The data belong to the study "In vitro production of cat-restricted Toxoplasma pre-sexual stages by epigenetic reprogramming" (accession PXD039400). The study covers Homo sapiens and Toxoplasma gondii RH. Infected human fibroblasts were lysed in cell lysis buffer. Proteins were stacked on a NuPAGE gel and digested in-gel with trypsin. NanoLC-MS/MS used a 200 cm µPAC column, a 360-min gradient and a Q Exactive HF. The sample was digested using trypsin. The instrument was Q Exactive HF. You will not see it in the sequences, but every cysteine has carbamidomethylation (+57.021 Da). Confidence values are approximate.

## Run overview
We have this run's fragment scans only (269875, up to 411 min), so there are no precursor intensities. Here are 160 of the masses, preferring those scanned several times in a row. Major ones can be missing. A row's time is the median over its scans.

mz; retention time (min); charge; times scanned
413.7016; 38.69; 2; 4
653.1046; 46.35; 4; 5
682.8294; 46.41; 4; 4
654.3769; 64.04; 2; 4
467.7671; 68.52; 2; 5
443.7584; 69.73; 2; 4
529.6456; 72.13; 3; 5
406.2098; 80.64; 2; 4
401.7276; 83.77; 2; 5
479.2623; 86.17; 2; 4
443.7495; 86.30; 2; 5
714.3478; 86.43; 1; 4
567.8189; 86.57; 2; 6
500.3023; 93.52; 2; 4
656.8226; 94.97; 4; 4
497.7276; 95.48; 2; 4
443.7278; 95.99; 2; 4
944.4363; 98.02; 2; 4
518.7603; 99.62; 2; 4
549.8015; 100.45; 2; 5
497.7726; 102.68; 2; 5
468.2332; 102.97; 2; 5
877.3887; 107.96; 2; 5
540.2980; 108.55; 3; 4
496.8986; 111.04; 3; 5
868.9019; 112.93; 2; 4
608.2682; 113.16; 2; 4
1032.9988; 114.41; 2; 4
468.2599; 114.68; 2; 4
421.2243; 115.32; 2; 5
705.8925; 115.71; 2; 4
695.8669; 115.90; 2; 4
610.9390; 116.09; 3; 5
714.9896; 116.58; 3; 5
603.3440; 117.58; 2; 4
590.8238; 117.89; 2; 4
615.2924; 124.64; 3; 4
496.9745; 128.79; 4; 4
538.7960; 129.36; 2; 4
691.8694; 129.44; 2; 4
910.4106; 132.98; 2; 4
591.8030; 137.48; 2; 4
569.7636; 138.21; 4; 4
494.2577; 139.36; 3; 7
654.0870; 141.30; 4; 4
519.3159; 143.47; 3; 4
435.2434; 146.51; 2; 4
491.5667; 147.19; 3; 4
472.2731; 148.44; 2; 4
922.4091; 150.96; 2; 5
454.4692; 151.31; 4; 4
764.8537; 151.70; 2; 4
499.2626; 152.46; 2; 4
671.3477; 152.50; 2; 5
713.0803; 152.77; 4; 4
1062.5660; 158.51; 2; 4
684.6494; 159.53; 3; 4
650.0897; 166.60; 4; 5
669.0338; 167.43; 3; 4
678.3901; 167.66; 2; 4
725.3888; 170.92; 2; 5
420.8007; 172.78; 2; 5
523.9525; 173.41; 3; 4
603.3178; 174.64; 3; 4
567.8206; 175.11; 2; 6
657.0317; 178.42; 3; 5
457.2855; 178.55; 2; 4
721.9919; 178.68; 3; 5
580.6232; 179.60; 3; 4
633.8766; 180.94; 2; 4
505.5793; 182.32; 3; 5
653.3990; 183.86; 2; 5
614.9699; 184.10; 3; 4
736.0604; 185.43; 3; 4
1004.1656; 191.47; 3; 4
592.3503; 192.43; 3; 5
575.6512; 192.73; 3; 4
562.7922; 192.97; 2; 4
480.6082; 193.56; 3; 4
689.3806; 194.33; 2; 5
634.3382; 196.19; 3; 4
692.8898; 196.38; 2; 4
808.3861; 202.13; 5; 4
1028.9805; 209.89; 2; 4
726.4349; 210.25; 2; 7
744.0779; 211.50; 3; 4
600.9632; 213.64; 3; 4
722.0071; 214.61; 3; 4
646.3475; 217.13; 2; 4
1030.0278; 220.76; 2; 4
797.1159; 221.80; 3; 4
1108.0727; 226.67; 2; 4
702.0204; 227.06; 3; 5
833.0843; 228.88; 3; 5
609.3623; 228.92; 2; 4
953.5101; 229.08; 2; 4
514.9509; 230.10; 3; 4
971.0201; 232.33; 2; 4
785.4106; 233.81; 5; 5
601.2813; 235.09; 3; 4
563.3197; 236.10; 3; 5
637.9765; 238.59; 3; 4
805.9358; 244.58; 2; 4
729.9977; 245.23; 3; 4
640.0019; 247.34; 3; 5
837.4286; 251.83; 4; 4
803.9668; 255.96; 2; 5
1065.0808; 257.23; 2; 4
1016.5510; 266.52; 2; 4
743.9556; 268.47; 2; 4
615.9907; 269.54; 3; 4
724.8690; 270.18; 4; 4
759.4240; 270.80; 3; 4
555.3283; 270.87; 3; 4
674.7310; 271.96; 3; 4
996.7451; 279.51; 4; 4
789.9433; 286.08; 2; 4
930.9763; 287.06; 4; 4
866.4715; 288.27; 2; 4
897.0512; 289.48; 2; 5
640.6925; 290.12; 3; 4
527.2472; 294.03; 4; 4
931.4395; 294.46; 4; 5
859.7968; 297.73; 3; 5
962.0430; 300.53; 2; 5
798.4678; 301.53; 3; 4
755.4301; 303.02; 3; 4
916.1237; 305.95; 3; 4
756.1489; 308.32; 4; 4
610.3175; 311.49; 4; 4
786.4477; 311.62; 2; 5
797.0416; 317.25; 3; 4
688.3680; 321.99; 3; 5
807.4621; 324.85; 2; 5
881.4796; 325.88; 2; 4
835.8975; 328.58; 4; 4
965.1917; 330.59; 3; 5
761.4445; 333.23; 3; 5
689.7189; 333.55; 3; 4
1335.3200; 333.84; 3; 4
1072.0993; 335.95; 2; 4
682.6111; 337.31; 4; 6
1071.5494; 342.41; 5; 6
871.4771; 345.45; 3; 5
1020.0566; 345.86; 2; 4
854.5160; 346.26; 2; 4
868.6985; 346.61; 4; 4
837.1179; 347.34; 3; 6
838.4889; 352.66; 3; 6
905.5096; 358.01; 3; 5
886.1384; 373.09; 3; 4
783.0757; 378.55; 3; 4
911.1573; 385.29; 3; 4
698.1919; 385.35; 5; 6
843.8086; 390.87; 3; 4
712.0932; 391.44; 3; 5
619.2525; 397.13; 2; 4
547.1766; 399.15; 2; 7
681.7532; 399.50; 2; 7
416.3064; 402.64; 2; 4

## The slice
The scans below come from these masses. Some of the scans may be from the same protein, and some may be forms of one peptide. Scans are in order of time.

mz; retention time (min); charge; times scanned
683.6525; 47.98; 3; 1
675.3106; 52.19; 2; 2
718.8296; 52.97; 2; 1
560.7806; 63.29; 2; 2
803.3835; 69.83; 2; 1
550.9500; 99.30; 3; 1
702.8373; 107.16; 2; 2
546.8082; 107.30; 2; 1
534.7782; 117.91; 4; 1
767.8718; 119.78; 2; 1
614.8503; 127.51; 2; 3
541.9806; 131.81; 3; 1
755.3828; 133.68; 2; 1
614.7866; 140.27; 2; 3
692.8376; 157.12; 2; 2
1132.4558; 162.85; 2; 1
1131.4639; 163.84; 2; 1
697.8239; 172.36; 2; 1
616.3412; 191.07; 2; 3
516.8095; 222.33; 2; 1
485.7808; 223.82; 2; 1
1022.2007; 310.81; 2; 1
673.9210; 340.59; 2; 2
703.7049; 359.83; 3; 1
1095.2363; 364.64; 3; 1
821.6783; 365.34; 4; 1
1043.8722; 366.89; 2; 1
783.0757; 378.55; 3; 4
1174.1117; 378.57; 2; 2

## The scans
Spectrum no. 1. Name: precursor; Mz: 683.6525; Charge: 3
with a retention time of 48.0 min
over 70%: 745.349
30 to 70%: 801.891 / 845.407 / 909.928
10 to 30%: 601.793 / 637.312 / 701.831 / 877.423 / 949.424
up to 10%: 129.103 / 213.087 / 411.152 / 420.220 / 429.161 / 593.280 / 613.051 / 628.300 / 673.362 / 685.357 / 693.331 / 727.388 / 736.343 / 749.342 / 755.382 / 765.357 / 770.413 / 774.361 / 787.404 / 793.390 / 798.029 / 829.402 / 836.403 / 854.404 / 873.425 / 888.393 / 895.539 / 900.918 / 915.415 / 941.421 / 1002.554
Annotation: y4 420.220; y9 949.424; y11 2+ 601.793; y12 2+ 637.312; y13 2+ 701.831; y14 2+ 745.349; y15 2+ 801.891; y16 2+ 845.407; y17 2+ 909.928; y11-NH3 2+ 593.280; y12-H2O 2+ 628.300; y14-H2O 2+ 736.343; y16-H2O 2+ 836.403; y17-H2O 2+ 900.918; b2-H2O 213.087; b4-H2O 429.161
Leading candidate: ETESLSEAPRPSSEEASSR
Estimated probability: 0.99
Protein: MIF4G domain-containing protein (TGRH88_060470, A0A7J6JUJ8, Toxoplasma gondii)

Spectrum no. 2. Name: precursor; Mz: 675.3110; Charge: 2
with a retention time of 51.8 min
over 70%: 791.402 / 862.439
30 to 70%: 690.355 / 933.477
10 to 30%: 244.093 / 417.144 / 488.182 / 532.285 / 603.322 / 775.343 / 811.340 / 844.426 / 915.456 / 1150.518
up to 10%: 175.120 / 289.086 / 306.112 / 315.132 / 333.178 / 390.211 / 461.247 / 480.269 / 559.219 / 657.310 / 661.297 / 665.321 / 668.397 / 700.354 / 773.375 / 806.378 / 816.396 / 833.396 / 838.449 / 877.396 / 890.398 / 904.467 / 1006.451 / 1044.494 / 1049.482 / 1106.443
Annotation: y1 175.120; y3 390.211; y4 461.247; y5 532.285; y6 603.322; y7 690.355; y8 791.402; y9 862.439; y10 933.477; b2 289.086; b3 417.144; b4 488.182; b5 559.219; y9-H2O 844.426; internal DQ 244.093; internal DQA 315.132
Leading candidate: [Acetyl]-MDQAATSAAASQR
Estimated probability: 0.99
Protein: pyridoxal 5'-phosphate synthase (glutamine hydrolyzing) (pdx1, A2AXH5, Toxoplasma gondii)

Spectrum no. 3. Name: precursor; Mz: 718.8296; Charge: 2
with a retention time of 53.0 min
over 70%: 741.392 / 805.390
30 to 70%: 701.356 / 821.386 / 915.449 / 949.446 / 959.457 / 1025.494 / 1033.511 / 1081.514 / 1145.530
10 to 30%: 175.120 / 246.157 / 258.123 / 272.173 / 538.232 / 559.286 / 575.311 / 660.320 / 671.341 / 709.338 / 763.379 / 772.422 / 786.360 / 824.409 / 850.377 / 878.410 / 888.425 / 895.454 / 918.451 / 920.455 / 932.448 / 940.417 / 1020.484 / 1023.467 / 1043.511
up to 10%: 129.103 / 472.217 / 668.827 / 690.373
Annotation: y1 175.120; y4 538.232; y7 805.390; y9 1023.467; b8 786.360; y7-CH4SO 741.392; y8-CH4SO 888.425; y11-CH4SO 1145.530
Leading candidate: NLGEAM[Oxidation]PGLTM[Oxidation]DR
Estimated probability: 0.90
Protein: pyridoxal 5'-phosphate synthase (glutamine hydrolyzing) (pdx1, A2AXH5, Toxoplasma gondii)

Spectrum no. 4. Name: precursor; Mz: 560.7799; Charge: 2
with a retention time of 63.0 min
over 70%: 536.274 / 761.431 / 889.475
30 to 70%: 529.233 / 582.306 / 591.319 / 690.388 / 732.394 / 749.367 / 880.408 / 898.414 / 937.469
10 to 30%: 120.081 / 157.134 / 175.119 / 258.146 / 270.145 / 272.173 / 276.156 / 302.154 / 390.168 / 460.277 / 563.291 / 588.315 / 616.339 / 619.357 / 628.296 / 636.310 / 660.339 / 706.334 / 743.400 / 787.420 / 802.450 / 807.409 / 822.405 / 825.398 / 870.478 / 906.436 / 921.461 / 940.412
Annotation: y2 276.156; y4 460.277; y5 591.319; y6 690.388; y7 761.431; y8 921.461; y2-H2O 258.146; internal AVM 302.154
Leading candidate: AGACAVMALEK
Estimated probability: 0.99
Protein: pyridoxal 5'-phosphate synthase (glutamine hydrolyzing) (pdx1, A2AXH5, Toxoplasma gondii)

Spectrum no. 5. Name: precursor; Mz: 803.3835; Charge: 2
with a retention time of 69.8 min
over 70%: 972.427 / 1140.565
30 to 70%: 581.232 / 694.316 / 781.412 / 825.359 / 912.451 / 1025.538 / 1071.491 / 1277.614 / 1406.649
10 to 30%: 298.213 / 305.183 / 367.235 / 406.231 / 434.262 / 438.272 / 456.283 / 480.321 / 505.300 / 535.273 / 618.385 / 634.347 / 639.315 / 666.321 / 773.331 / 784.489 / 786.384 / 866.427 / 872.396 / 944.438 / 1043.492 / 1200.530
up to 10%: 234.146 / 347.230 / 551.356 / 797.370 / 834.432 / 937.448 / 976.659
Annotation: y3 305.183; y4 406.231; y5 535.273; y6 634.347; y7 781.412; y8 912.451; y9 1025.538; y10 1140.565; y11 1277.614; y11 2+ 639.315; b5 581.232; b6 694.316; b7 825.359; b8 972.427; b9 1071.491; b10 1200.530; a6 666.321; a8 944.438
Leading candidate: AQEHDIMFVETSAK
Estimated probability: 0.99
Protein: Rab6 (BN1205_094540, A0A0F7V4D1, Toxoplasma gondii)

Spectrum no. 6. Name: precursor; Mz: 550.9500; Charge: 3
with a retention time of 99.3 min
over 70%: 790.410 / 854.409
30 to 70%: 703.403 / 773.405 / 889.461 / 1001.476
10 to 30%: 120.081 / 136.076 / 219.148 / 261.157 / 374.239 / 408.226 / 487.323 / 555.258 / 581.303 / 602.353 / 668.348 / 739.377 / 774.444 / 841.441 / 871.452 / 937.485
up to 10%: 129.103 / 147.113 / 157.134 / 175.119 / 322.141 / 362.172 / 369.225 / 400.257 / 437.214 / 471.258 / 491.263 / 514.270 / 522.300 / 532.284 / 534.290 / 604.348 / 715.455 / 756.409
Annotation: y1 147.113; y2 261.157; y3 374.239; y4 487.323; y5 602.353; y6 703.403; y7 774.444; y8 889.461; y15 2+ 790.410; b5 471.258; y1-H2O 129.103; y8-H2O 871.452; b7-H2O 581.303; a2 157.134; Y immonium 136.076
Leading candidate: ALATNAGYDATDILNK
Estimated probability: 0.99
Protein: T-complex protein 1 subunit eta (BN1205_054440, A0A125YFZ4, Toxoplasma gondii)
Probably co-isolated: VFDAIM[Oxidation]NFK, 2+, precursor 550.78. Ions: b3 362.172; y3 408.226; y4 555.258; y5 668.348; y7 854.409; y8 1001.476

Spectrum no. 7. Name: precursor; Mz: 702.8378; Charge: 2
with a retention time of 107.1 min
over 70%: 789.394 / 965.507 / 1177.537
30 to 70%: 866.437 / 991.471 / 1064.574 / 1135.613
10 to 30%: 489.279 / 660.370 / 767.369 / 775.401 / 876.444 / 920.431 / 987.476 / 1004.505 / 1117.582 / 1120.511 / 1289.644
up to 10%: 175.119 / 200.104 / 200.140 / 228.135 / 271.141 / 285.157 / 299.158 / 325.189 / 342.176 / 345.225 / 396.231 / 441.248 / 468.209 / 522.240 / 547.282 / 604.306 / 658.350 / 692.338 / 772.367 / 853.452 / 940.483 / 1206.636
Annotation: y1 175.119; y4 522.240; y6 692.338; y7 789.394; y8 920.431; y9 991.471; y10 1120.511; y11 1177.537; b2 228.135; b3 285.157; y7-NH3 772.367; b5-NH3 468.209; a2 200.140
Leading candidate: NLGEAMPGLTMDR
Estimated probability: 0.99
Protein: pyridoxal 5'-phosphate synthase (glutamine hydrolyzing) (pdx1, A2AXH5, Toxoplasma gondii)
Probably co-isolated: IGNLQTDLSDGLR, 2+, precursor 701.37. Ions: y3 345.225; y5 547.282; y6 660.370; y7 775.401; y8 876.444; y9 1004.505; y10 1117.582

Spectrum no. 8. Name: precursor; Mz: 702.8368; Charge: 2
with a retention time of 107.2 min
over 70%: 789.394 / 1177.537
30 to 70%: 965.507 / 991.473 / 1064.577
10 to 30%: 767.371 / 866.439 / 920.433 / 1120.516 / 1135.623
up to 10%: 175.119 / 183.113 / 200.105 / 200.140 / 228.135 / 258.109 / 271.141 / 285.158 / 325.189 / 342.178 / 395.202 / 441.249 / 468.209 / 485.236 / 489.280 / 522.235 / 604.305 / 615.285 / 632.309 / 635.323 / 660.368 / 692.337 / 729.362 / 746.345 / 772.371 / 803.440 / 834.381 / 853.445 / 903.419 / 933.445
Same precursor as scan 7 and at about the same time. Shared peaks include scan 7's y1, y4, y6, y7, y8, y9, y10 and y11.
Annotation: y1 175.119; y4 522.235; y5 635.323; y6 692.337; y7 789.394; y7 2+ 395.202; y8 920.433; y9 991.473; y10 1120.516; y11 1177.537; b2 228.135; b3 285.158; b5 485.236; y7-NH3 772.371; b5-NH3 468.209; a2 200.140; internal GEA 258.109; internal PGLTMD 615.285
Leading candidate: NLGEAMPGLTMDR
Estimated probability: 0.99
Protein: pyridoxal 5'-phosphate synthase (glutamine hydrolyzing) (pdx1, A2AXH5, Toxoplasma gondii)

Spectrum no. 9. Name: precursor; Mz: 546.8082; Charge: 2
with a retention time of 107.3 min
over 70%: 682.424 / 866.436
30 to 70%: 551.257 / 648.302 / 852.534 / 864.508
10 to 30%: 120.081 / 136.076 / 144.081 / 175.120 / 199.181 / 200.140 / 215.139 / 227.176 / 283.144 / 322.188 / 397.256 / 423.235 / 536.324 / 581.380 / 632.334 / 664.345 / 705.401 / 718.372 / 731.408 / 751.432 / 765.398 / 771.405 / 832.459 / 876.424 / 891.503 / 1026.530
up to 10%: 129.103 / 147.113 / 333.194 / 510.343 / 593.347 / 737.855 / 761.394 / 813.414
Annotation: y1 175.120; y2 322.188; y5 551.257; y6 664.345; y7 765.398; y8 866.436; b2 227.176; a2 199.181; F immonium 120.081
Leading candidate: LLTTLGGDFR
Estimated probability: 0.99
Protein: Uncharacterized protein (TGVEG_290910, V4Z0T5, Toxoplasma gondii)

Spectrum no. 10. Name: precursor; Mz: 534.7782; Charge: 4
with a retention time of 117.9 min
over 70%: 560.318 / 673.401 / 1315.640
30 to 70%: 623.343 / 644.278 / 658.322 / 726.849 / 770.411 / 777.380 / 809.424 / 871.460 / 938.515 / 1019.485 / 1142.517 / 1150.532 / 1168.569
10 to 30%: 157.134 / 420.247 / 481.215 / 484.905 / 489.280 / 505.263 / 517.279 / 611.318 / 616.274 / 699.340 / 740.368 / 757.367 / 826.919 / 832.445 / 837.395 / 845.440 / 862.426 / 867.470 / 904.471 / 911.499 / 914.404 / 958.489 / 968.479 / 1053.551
Annotation: y4 489.280; y5 560.318; y6 673.401; y8 867.470; y9 938.515; y10 1053.551; y11 1168.569; y12 1315.640; y12 2+ 658.322; y13 2+ 726.849; y13 3+ 484.905; y14 2+ 777.380; y15 2+ 826.919; y16 2+ 862.426; a2 157.134
Leading candidate: AIVEAVTHFDDAGHLAQVSR
Estimated probability: 0.99
Protein: pyridoxal 5'-phosphate synthase (glutamine hydrolyzing) (pdx1, A2AXH5, Toxoplasma gondii)
Probably co-isolated: HATGNYIIIMDADLSHHPK, 4+, precursor 534.02. Ions: b5 481.215; b6 644.278; b7 757.367; y8 904.471; y9 1019.485; y10 1150.532

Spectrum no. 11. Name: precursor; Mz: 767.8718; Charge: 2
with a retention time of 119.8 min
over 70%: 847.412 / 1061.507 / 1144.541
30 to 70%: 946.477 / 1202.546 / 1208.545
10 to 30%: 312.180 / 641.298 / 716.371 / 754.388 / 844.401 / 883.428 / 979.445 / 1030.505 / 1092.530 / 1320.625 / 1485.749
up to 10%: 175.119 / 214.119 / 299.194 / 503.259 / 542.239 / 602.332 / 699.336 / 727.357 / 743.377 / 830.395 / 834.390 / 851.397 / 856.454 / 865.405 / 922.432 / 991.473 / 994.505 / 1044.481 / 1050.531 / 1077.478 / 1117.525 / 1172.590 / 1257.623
Annotation: y1 175.119; y4 503.259; y5 602.332; y6 716.371; y7 847.412; y8 946.477; y9 1061.507; y10 1208.545; b3 214.119; y9-NH3 1044.481; y10-CH4SO 1144.541; y11-CH4SO 1257.623
Leading candidate: GGVIM[Oxidation]DVMNVEQAR
Estimated probability: 0.99
Protein: pyridoxal 5'-phosphate synthase (glutamine hydrolyzing) (pdx1, A2AXH5, Toxoplasma gondii)

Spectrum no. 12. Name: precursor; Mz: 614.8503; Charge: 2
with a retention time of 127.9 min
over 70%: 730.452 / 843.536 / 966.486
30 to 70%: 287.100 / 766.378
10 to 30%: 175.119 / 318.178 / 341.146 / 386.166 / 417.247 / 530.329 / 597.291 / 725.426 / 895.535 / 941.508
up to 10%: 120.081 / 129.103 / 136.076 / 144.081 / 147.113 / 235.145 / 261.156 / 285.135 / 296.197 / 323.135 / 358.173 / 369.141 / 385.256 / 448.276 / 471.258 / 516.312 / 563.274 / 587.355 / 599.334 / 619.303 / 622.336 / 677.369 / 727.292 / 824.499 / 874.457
Annotation: y1 147.113; y2 261.156; y3 318.178; y4 417.247; y5 530.329; y7 730.452; y8 843.536; b3 287.100; b4 386.166; y1-H2O 129.103; b4-NH3 369.141; a4 358.173
Leading candidate: GNDVIISLVGNK
Estimated probability: 0.99
Protein: Rab6 (BN1205_094540, A0A0F7V4D1, Toxoplasma gondii)

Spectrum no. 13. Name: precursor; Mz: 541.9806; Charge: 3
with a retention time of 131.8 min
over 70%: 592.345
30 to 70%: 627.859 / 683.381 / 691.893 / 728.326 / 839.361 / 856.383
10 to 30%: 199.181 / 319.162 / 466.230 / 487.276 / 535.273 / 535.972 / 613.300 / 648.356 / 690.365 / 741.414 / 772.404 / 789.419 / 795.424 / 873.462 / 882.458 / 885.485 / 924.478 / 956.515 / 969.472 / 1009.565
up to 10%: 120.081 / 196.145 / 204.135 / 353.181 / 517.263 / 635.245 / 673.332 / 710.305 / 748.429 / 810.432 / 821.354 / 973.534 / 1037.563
Annotation: y5 690.365; y6 789.419; y8 973.534; y8 2+ 487.276; y10 2+ 592.345; y11 2+ 627.859; y12 2+ 691.893; y13 2+ 748.429; y5-NH3 673.332; y6-NH3 772.404; y7-NH3 885.485; y8-NH3 956.515; y12-NH3 2+ 683.381; b3-NH3 353.181; precursor-H2O 3+ 535.972
Leading candidate: QIQAPLALVEETRR
Estimated probability: 0.99
Protein: pyridoxal 5'-phosphate synthase (glutamine hydrolyzing) (pdx1, A2AXH5, Toxoplasma gondii)
Probably co-isolated: KAEELGISFIETSAK, 3+, precursor 541.63. Ions: y5 535.273; y6 648.356; b7 741.414; y7 795.424; y8 882.458

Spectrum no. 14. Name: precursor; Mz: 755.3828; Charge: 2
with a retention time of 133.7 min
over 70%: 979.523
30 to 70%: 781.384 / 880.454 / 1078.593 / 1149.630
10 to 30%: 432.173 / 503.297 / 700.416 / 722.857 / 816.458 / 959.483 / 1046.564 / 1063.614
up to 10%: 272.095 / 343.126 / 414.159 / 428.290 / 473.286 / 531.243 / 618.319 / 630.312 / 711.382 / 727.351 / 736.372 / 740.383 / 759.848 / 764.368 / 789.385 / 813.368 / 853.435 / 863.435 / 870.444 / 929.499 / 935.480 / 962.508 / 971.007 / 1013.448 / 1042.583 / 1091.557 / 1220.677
Annotation: y4 503.297; y5 618.319; y6 781.384; y7 880.454; y8 979.523; y9 1078.593; y10 1149.630; y11 1220.677; b5 432.173; b6 531.243; b7 630.312; y6-NH3 764.368; y7-NH3 863.435; y8-NH3 962.508; b4-H2O 343.126; b5-H2O 414.159
Leading candidate: DSSAAVVVYDITNR
Estimated probability: 0.99
Protein: Rab6 (BN1205_094540, A0A0F7V4D1, Toxoplasma gondii)

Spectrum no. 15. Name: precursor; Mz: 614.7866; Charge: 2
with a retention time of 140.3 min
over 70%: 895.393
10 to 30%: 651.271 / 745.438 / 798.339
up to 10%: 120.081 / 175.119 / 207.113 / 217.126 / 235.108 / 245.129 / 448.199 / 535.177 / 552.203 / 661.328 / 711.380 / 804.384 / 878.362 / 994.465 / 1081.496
Annotation: y1 175.119; y4 552.203; y5 651.271; y6 798.339; y7 895.393; y7 2+ 448.199; y8 994.465; y9 1081.496; b2 235.108; y4-NH3 535.177; y7-NH3 878.362; a2 207.113; internal PF 245.129; F immonium 120.081
Leading candidate: FSVPFVCGCR
Estimated probability: 0.99
Protein: pyridoxal 5'-phosphate synthase (glutamine hydrolyzing) (pdx1, A2AXH5, Toxoplasma gondii)

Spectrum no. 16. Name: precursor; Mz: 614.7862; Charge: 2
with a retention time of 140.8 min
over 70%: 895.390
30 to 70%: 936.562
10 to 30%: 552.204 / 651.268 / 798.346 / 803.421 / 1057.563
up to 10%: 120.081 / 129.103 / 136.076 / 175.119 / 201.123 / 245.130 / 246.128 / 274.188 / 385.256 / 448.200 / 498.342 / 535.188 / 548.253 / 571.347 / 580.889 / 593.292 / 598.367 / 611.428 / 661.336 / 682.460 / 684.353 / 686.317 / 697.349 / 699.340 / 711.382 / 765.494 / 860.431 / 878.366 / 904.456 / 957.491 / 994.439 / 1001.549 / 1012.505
Same precursor as scan 15. Shared peaks include that scan's y1, y4, y5, y6, y7 and y7 2+.
Annotation: y1 175.119; y4 552.204; y5 651.268; y6 798.346; y7 895.390; y7 2+ 448.200; y7-NH3 878.366; internal PF 245.130; F immonium 120.081
Leading candidate: FSVPFVCGCR
Estimated probability: 0.99
Protein: pyridoxal 5'-phosphate synthase (glutamine hydrolyzing) (pdx1, A2AXH5, Toxoplasma gondii)
Probably co-isolated: LIGNM[Oxidation]ALLPIR, 2+, precursor 613.87. Ions: y3 385.256; y4 498.342; y5 611.428; y6 682.460

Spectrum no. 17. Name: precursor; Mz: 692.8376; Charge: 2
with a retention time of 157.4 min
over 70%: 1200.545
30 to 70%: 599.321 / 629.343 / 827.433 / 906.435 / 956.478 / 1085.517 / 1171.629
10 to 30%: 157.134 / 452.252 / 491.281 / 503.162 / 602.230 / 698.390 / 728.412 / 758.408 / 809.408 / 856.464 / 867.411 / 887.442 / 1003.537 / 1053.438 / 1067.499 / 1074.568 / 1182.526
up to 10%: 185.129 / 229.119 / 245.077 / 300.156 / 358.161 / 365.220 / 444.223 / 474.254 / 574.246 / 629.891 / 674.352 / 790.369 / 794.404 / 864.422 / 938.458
Annotation: y3 365.220; y4 452.252; y5 599.321; y6 698.390; y7 827.433; y8 956.478; y9 1085.517; y10 1200.545; b2 185.129; b3 300.156; y8-H2O 938.458; y9-H2O 1067.499; y10-H2O 1182.526; a2 157.134; internal LD 229.119; internal DE 245.077; internal LDE 358.161; internal DEEE 503.162
Leading candidate: ALDEEEVFSFAK
Estimated probability: 0.99
Protein: pyridoxal 5'-phosphate synthase (glutamine hydrolyzing) (pdx1, A2AXH5, Toxoplasma gondii)

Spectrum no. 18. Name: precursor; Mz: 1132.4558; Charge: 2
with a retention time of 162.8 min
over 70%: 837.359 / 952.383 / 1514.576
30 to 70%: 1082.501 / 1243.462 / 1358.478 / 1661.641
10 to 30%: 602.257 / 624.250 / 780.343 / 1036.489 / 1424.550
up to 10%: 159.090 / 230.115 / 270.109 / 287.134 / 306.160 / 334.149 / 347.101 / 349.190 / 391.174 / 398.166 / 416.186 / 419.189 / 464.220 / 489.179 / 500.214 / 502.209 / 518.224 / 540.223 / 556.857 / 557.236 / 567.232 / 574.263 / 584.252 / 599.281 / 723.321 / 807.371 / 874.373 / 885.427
Annotation: y3 349.190; y4 464.220; y5 624.250; y6 723.321; y7 780.343; y8 837.359; y9 952.383; y11 1243.462; y12 1358.478; y14 1514.576; y15 1661.641; b4 416.186; b5 602.257; b3-H2O 270.109; b4-H2O 398.166; b5-H2O 584.252; a5 574.263; internal TQ 230.115; internal CDA 347.101; internal WFG 391.174; W immonium 159.090
Leading candidate: GETQWFGVDCMN[Deamidated]GGVCDAMK selected as M+1
Estimated probability: 0.90
Protein: T-complex protein 1 subunit eta (BN1205_054440, A0A125YFZ4, Toxoplasma gondii)

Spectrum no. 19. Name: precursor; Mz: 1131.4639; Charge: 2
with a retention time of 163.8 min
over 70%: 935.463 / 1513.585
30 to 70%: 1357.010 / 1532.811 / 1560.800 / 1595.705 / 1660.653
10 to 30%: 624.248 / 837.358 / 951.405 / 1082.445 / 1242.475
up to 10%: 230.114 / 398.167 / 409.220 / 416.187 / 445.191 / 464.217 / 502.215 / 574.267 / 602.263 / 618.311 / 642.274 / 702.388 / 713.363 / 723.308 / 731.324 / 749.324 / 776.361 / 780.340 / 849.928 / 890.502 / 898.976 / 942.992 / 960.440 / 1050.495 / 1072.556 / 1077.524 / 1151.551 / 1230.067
Annotation: y4 464.217; y5 624.248; y6 723.308; y7 780.340; y8 837.358; y9 951.405; y10 1082.445; y11 1242.475; y14 1513.585; y15 1660.653; b5 602.263; b6 749.324; b4-H2O 398.167; b6-H2O 731.324; internal TQ 230.114
Leading candidate: GETQWFGVDCMNGGVCDAMK
Estimated probability: 0.99
Protein: T-complex protein 1 subunit eta (BN1205_054440, A0A125YFZ4, Toxoplasma gondii)

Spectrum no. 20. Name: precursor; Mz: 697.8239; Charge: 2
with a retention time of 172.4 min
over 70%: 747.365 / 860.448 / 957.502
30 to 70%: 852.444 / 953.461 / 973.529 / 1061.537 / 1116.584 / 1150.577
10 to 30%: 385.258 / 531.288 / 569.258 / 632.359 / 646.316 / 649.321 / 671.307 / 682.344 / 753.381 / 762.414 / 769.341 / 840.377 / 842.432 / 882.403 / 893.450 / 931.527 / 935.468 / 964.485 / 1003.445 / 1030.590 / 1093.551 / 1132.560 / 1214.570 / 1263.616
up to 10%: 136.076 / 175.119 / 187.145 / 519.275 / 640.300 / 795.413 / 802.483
Annotation: y5 649.321; y6 762.414; y7 893.450; y8 964.485; y9 1061.537; y11 1263.616
Leading candidate: MSDPAMIEEIMK
Estimated probability: 0.90
Protein: pyridoxal 5'-phosphate synthase (glutamine hydrolyzing) (pdx1, A2AXH5, Toxoplasma gondii)
Probably co-isolated: IPLGDGEAEAYILTDQEVR, 3+, precursor 697.02. Ions: y1 175.119; y4 531.288; y5 646.316; b7 682.344; y6 747.365; b8 753.381; y7 860.448; b10 953.461; y8 973.529

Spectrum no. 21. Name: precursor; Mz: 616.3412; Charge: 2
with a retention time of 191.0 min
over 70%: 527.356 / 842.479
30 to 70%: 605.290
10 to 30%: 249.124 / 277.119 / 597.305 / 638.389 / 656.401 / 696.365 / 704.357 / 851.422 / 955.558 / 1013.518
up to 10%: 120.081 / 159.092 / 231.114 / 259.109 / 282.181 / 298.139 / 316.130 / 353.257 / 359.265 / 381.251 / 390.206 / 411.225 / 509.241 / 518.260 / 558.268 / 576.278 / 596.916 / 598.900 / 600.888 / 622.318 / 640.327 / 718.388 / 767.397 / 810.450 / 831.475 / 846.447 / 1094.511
Annotation: y3 359.265; y5 527.356; y6 656.401; y7 842.479; y8 955.558; b2 277.119; b3 390.206; b4 576.278; y6-H2O 638.389; b2-H2O 259.109; b4-H2O 558.268; a2 249.124; internal PAL 282.181; internal EPA 298.139; internal WE 316.130; internal PALV 381.251; internal EPAL 411.225; F immonium 120.081; W immonium 159.092
Leading candidate: EFIWEPALVK
Estimated probability: 0.99
Protein: T-complex protein 1 subunit eta (BN1205_054440, A0A125YFZ4, Toxoplasma gondii)
Probably co-isolated: QTPAELLGDAFVSGEGQK, 3+, precursor 616.31. Ions: y5 518.260; y6 605.290; b6 640.327; y7 704.357; y8 851.422; y11 1094.511

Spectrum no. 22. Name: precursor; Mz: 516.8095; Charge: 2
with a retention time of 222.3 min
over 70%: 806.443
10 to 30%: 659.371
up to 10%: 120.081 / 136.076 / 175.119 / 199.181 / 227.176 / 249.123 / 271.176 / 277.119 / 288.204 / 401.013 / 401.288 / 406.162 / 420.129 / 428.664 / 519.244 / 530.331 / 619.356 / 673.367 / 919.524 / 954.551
Annotation: y1 175.119; y2 288.204; y3 401.288; y4 530.331; y5 659.371; y6 806.443; y7 919.524; b2 227.176; y2-NH3 271.176; a2 199.181; internal FE-CO 249.123; internal FE 277.119; internal FEE 406.162; internal IFEE 519.244; F immonium 120.081
Leading candidate: LIFEELLR
Estimated probability: 0.99
Protein: MIF4G domain-containing protein (TGRH88_060470, A0A7J6JUJ8, Toxoplasma gondii)

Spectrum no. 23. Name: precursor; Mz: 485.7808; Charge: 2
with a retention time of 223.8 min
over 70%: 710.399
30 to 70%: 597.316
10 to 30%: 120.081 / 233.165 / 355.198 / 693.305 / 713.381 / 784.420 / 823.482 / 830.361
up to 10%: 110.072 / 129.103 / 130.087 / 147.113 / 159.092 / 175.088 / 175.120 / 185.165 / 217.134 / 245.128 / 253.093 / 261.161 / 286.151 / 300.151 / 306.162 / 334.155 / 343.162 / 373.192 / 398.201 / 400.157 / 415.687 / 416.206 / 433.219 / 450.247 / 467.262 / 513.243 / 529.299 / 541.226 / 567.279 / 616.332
Annotation: y1 175.120; y3 450.247; y4 597.316; y5 710.399; y6 823.482; b2 261.161; y2-NH3 286.151; y3-NH3 433.219; a2 233.165; F immonium 120.081
Leading candidate: FLLFFQR
Estimated probability: 0.99
Protein: MIF4G domain-containing protein (TGRH88_060470, A0A7J6JUJ8, Toxoplasma gondii)

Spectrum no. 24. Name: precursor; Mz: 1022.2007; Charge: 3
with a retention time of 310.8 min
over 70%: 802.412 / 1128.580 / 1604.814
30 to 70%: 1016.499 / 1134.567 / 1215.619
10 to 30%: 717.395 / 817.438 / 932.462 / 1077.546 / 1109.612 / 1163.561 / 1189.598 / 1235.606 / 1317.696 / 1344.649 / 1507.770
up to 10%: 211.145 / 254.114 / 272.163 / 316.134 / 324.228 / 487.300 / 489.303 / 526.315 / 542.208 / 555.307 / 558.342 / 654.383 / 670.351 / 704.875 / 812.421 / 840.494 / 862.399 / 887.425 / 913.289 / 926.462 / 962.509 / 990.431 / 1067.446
Annotation: y4 487.300; y5 558.342; y7 817.438; y8 932.462; y10 1128.580; y11 1215.619; y12 1344.649; b10 1109.612; b10 2+ 555.307; b13 2+ 704.875
Leading candidate: LNTFLLHAQAIADAIQESPVDMQAIQAR
Estimated probability: 0.90
Protein: MIF4G domain-containing protein (TGRH88_060470, A0A7J6JUJ8, Toxoplasma gondii)

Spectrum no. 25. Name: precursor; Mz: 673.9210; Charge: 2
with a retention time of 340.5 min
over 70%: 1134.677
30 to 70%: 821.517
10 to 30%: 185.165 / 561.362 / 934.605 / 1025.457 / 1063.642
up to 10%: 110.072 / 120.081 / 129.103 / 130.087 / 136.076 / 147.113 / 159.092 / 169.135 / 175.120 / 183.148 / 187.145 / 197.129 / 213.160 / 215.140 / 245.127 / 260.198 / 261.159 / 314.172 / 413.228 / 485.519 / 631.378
Annotation: y1 147.113; y2 260.198; y5 561.362; y7 821.517; y8 934.605; y9 1063.642; y10 1134.677; b2 213.160; y1-H2O 129.103; y1-NH3 130.087; a2 185.165; internal LT-CO 187.145; internal LT-H2O 197.129; internal LT 215.140; internal LF 261.159; internal AEL 314.172; F immonium 120.081
Leading candidate: LVAELFLTSLLK
Estimated probability: 0.99
Protein: MIF4G domain-containing protein (TGRH88_060470, A0A7J6JUJ8, Toxoplasma gondii)

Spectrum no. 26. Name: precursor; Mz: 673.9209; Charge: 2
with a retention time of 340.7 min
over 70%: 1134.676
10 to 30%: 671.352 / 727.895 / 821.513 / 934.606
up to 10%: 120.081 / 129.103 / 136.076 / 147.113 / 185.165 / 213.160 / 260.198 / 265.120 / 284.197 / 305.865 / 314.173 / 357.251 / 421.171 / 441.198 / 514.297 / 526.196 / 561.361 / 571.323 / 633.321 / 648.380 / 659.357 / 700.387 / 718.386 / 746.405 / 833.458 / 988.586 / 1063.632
The same precursor as scan 25 and at about the same time. The peaks in common include that scan's b2, y1, y2, y5, y7, y8, y9 and y10.
Annotation: y1 147.113; y2 260.198; y5 561.361; y7 821.513; y8 934.606; y9 1063.632; y10 1134.676; b2 213.160; b3 284.197; y1-H2O 129.103; a2 185.165; internal AEL 314.173; F immonium 120.081
Leading candidate: LVAELFLTSLLK
Estimated probability: 0.99
Protein: MIF4G domain-containing protein (TGRH88_060470, A0A7J6JUJ8, Toxoplasma gondii)

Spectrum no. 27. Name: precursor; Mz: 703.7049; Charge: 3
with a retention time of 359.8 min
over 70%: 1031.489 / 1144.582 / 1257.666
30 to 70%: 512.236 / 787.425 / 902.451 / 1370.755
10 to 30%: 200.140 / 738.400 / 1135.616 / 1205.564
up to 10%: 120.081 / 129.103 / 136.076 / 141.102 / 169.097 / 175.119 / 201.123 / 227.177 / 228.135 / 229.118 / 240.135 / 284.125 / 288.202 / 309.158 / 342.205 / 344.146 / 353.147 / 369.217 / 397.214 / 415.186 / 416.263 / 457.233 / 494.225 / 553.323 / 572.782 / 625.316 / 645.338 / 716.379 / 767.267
Annotation: y1 175.119; y2 288.202; y3 416.263; y4 553.323; y5 716.379; y6 787.425; y7 902.451; y8 1031.489; y9 1144.582; y10 1257.666; y11 1370.755; b2 228.135; b5-NH3 494.225; a2 200.140; internal PA-CO 141.102; internal PA 169.097; internal DL-CO 201.123; internal IL 227.177; internal DL 229.118; internal PAD 284.125; internal LDI 342.205; internal DLD 344.146; internal ADLD 415.186; internal DLDI 457.233; internal PADLD 512.236; Y immonium 136.076
Leading candidate: NLPADLDILLEDAYHQLR
Estimated probability: 0.99
Protein: MIF4G domain-containing protein (TGRH88_060470, A0A7J6JUJ8, Toxoplasma gondii)

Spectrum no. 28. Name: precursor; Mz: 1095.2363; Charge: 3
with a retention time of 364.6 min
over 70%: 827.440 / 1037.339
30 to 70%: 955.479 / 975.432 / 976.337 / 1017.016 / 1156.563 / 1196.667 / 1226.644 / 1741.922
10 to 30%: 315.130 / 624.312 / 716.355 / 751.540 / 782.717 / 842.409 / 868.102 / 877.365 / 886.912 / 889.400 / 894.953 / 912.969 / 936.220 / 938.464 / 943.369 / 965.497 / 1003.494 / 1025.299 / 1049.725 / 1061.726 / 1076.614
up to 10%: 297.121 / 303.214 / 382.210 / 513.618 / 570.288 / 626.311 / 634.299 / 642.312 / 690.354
Annotation: y2 303.214; y7 827.440; y8 955.479; y10 1196.667; y15 1741.922; b3 315.130; b6 570.288; y8-NH3 938.464; b3-H2O 297.121
Leading candidate: ENALAAATEATCILLSIDETIKQPTPNDKR
Estimated probability: 0.60
Protein: T-complex protein 1 subunit eta (BN1205_054440, A0A125YFZ4, Toxoplasma gondii), if the peptide is right

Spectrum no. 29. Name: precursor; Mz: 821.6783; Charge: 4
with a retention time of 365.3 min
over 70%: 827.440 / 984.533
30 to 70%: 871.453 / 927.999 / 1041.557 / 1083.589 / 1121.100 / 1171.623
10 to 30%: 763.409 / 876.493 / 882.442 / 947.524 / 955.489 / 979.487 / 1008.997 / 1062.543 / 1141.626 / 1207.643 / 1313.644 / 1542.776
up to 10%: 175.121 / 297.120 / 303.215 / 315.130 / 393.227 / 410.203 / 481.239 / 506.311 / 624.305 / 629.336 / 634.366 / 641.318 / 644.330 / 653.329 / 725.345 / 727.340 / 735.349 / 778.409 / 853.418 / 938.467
Annotation: y1 175.121; y2 303.215; y5 629.336; y7 827.440; y8 955.489; y9 1083.589; y15 2+ 871.453; y16 2+ 927.999; y17 2+ 984.533; y19 2+ 1121.100; y20 2+ 1171.623; b3 315.130; b7 641.318; b15 1542.776; y8-NH3 938.467; b3-H2O 297.120; b4-H2O 410.203; b5-H2O 481.239; b7-NH3 624.305; b8-NH3 725.345; b9-H2O 853.418; internal PTPNDK 653.329
Leading candidate: ENALAAATEATCILLSIDETIKQPTPNDKR
Estimated probability: 0.90
Protein: T-complex protein 1 subunit eta (BN1205_054440, A0A125YFZ4, Toxoplasma gondii)
Probably co-isolated: ELGVLMLHGFTAEDALEQLFAR, 3+, precursor 820.76. Ions: y3 393.227; y4 506.311; y5 634.366; y6 763.409; y7 876.493

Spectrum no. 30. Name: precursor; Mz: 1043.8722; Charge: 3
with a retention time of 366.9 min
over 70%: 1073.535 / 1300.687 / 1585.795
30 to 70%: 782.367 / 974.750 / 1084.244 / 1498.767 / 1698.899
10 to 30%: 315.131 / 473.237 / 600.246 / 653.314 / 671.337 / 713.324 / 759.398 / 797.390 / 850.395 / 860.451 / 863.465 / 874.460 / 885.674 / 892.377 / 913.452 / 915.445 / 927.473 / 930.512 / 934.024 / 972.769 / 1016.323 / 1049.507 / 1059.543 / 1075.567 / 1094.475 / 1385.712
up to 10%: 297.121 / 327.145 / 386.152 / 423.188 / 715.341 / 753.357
Annotation: y4 473.237; y6 671.337; y8 927.473; y12 1385.712; y13 1498.767; y14 1585.795; y15 1698.899; b3 315.131; y6-H2O 653.314; y7-NH3 782.367; b3-H2O 297.121
Leading candidate: ENALAAATEATCILLSIDETIKQPTPNDK selected as M+2
Estimated probability: 0.90
Protein: T-complex protein 1 subunit eta (BN1205_054440, A0A125YFZ4, Toxoplasma gondii)

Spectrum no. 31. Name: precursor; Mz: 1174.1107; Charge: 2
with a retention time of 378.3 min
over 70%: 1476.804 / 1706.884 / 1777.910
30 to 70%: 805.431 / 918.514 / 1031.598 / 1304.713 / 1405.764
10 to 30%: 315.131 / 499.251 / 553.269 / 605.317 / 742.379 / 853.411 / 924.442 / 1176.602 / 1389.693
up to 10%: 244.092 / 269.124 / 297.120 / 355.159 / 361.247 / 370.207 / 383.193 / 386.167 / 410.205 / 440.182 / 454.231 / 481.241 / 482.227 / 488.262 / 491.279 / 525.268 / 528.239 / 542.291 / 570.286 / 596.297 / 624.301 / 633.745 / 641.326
Annotation: y3 361.247; y5 605.317; y7 805.431; y8 918.514; y9 1031.598; y11 1304.713; y12 1405.764; y13 1476.804; y15 1706.884; y16 1777.910; b2 244.092; b3 315.131; b5 499.251; b6 570.286; b7 641.326; b8 742.379; b3-H2O 297.120; b4-H2O 410.205; b5-H2O 481.241; b5-NH3 482.227; b6-NH3 553.269; b7-NH3 624.301; b9-H2O 853.411; b10-H2O 924.442; a6 542.291; internal NALA 370.207
Leading candidate: ENALAAATEATCILLSIDETIK
Estimated probability: 0.99
Protein: T-complex protein 1 subunit eta (BN1205_054440, A0A125YFZ4, Toxoplasma gondii)

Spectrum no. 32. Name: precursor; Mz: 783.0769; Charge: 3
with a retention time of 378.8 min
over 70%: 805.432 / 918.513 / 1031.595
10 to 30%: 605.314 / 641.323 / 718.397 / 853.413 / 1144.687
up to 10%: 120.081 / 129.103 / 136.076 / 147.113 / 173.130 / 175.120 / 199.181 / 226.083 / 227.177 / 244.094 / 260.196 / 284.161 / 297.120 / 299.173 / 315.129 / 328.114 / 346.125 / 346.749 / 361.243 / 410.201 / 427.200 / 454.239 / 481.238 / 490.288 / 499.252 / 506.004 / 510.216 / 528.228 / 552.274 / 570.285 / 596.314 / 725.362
Same neutral mass as scan 31, in a different charge state and at about the same time. Recurring here: that scan's b5, b6, b7, y3, y5, y7, y8 and y9.
Annotation: y1 147.113; y2 260.196; y3 361.243; y4 490.288; y5 605.314; y6 718.397; y7 805.432; y8 918.513; y9 1031.595; y10 1144.687; b2 244.094; b3 315.129; b5 499.252; b6 570.285; b7 641.323; y1-H2O 129.103; b2-H2O 226.083; b3-H2O 297.120; b4-H2O 410.201; b5-H2O 481.238; b6-H2O 552.274; b9-H2O 853.413; internal IL-CO 199.181; internal IL 227.177; internal NAL 299.173; internal DET-H2O 328.114; internal DET 346.125
Leading candidate: ENALAAATEATCILLSIDETIK
Estimated probability: 0.99
Protein: T-complex protein 1 subunit eta (BN1205_054440, A0A125YFZ4, Toxoplasma gondii)

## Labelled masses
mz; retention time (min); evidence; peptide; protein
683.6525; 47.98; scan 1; ETESLSEAPRPSSEEASSR; MIF4G domain-containing protein (A0A7J6JUJ8)
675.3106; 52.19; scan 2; [Acetyl]-MDQAATSAAASQR; pdx1
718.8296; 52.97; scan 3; NLGEAM[Oxidation]PGLTM[Oxidation]DR; pdx1
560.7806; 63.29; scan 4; AGACAVMALEK; pdx1
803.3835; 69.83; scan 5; AQEHDIMFVETSAK; Rab6 (A0A0F7V4D1)
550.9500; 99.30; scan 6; ALATNAGYDATDILNK; T-complex protein 1 subunit eta (A0A125YFZ4)
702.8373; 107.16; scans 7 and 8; NLGEAMPGLTMDR; pdx1
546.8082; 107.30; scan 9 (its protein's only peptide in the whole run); LLTTLGGDFR; Uncharacterized protein (V4Z0T5) (rests on one peptide)
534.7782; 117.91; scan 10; AIVEAVTHFDDAGHLAQVSR; pdx1
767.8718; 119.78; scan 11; GGVIM[Oxidation]DVMNVEQAR; pdx1
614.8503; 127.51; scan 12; GNDVIISLVGNK; Rab6 (A0A0F7V4D1)
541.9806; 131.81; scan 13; QIQAPLALVEETRR; pdx1
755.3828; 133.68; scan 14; DSSAAVVVYDITNR; Rab6 (A0A0F7V4D1)
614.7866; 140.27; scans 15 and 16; FSVPFVCGCR; pdx1
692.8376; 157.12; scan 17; ALDEEEVFSFAK; pdx1
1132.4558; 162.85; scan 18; GETQWFGVDCMN[Deamidated]GGVCDAMK selected as M+1; T-complex protein 1 subunit eta (A0A125YFZ4)
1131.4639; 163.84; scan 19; GETQWFGVDCMNGGVCDAMK; T-complex protein 1 subunit eta (A0A125YFZ4)
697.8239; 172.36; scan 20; MSDPAMIEEIMK; pdx1
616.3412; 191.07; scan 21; EFIWEPALVK; T-complex protein 1 subunit eta (A0A125YFZ4)
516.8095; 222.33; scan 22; LIFEELLR; MIF4G domain-containing protein (A0A7J6JUJ8)
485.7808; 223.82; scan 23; FLLFFQR; MIF4G domain-containing protein (A0A7J6JUJ8)
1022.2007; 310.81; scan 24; LNTFLLHAQAIADAIQESPVDMQAIQAR; MIF4G domain-containing protein (A0A7J6JUJ8)
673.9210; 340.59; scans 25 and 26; LVAELFLTSLLK; MIF4G domain-containing protein (A0A7J6JUJ8)
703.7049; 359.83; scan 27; NLPADLDILLEDAYHQLR; MIF4G domain-containing protein (A0A7J6JUJ8)
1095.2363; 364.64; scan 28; ENALAAATEATCILLSIDETIKQPTPNDKR (uncertain); T-complex protein 1 subunit eta (A0A125YFZ4), if the peptide is right
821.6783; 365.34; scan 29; ENALAAATEATCILLSIDETIKQPTPNDKR; T-complex protein 1 subunit eta (A0A125YFZ4)
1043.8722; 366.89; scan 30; ENALAAATEATCILLSIDETIKQPTPNDK selected as M+2; T-complex protein 1 subunit eta (A0A125YFZ4)
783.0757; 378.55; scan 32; ENALAAATEATCILLSIDETIK; T-complex protein 1 subunit eta (A0A125YFZ4)
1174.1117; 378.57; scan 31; ENALAAATEATCILLSIDETIK; T-complex protein 1 subunit eta (A0A125YFZ4)

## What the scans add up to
- Scans 1, 22, 23, 24, 25, 26 and 27: 6 peptides of MIF4G domain-containing protein (TGRH88_060470, A0A7J6JUJ8, Toxoplasma gondii). These scans cover residues 238-249, 492-519, 830-847, 873-880, 1122-1128 and 1278-1296 of its 1433 residues.
- Scans 2, 3, 4, 7, 8, 10, 11, 13, 15, 16, 17 and 20: 9 peptides of pyridoxal 5'-phosphate synthase (glutamine hydrolyzing) (pdx1, A2AXH5, Toxoplasma gondii). These scans cover residues 1-13, 28-41, 46-56, 70-81, 130-139, 185-210 and 259-291 of its 307 residues.
- Scans 5, 12 and 14: 3 peptides of Rab6 (BN1205_094540, A0A0F7V4D1, Toxoplasma gondii). These scans cover residues 83-96, 114-125 and 143-156 of its 209 residues.
- Scans 6, 18, 19, 21, 29, 30, 31 and 32: 6 peptides of T-complex protein 1 subunit eta (BN1205_054440, A0A125YFZ4, Toxoplasma gondii). These scans cover residues 450-465 and 475-534 of its 546 residues. Scan 28 may belong here too.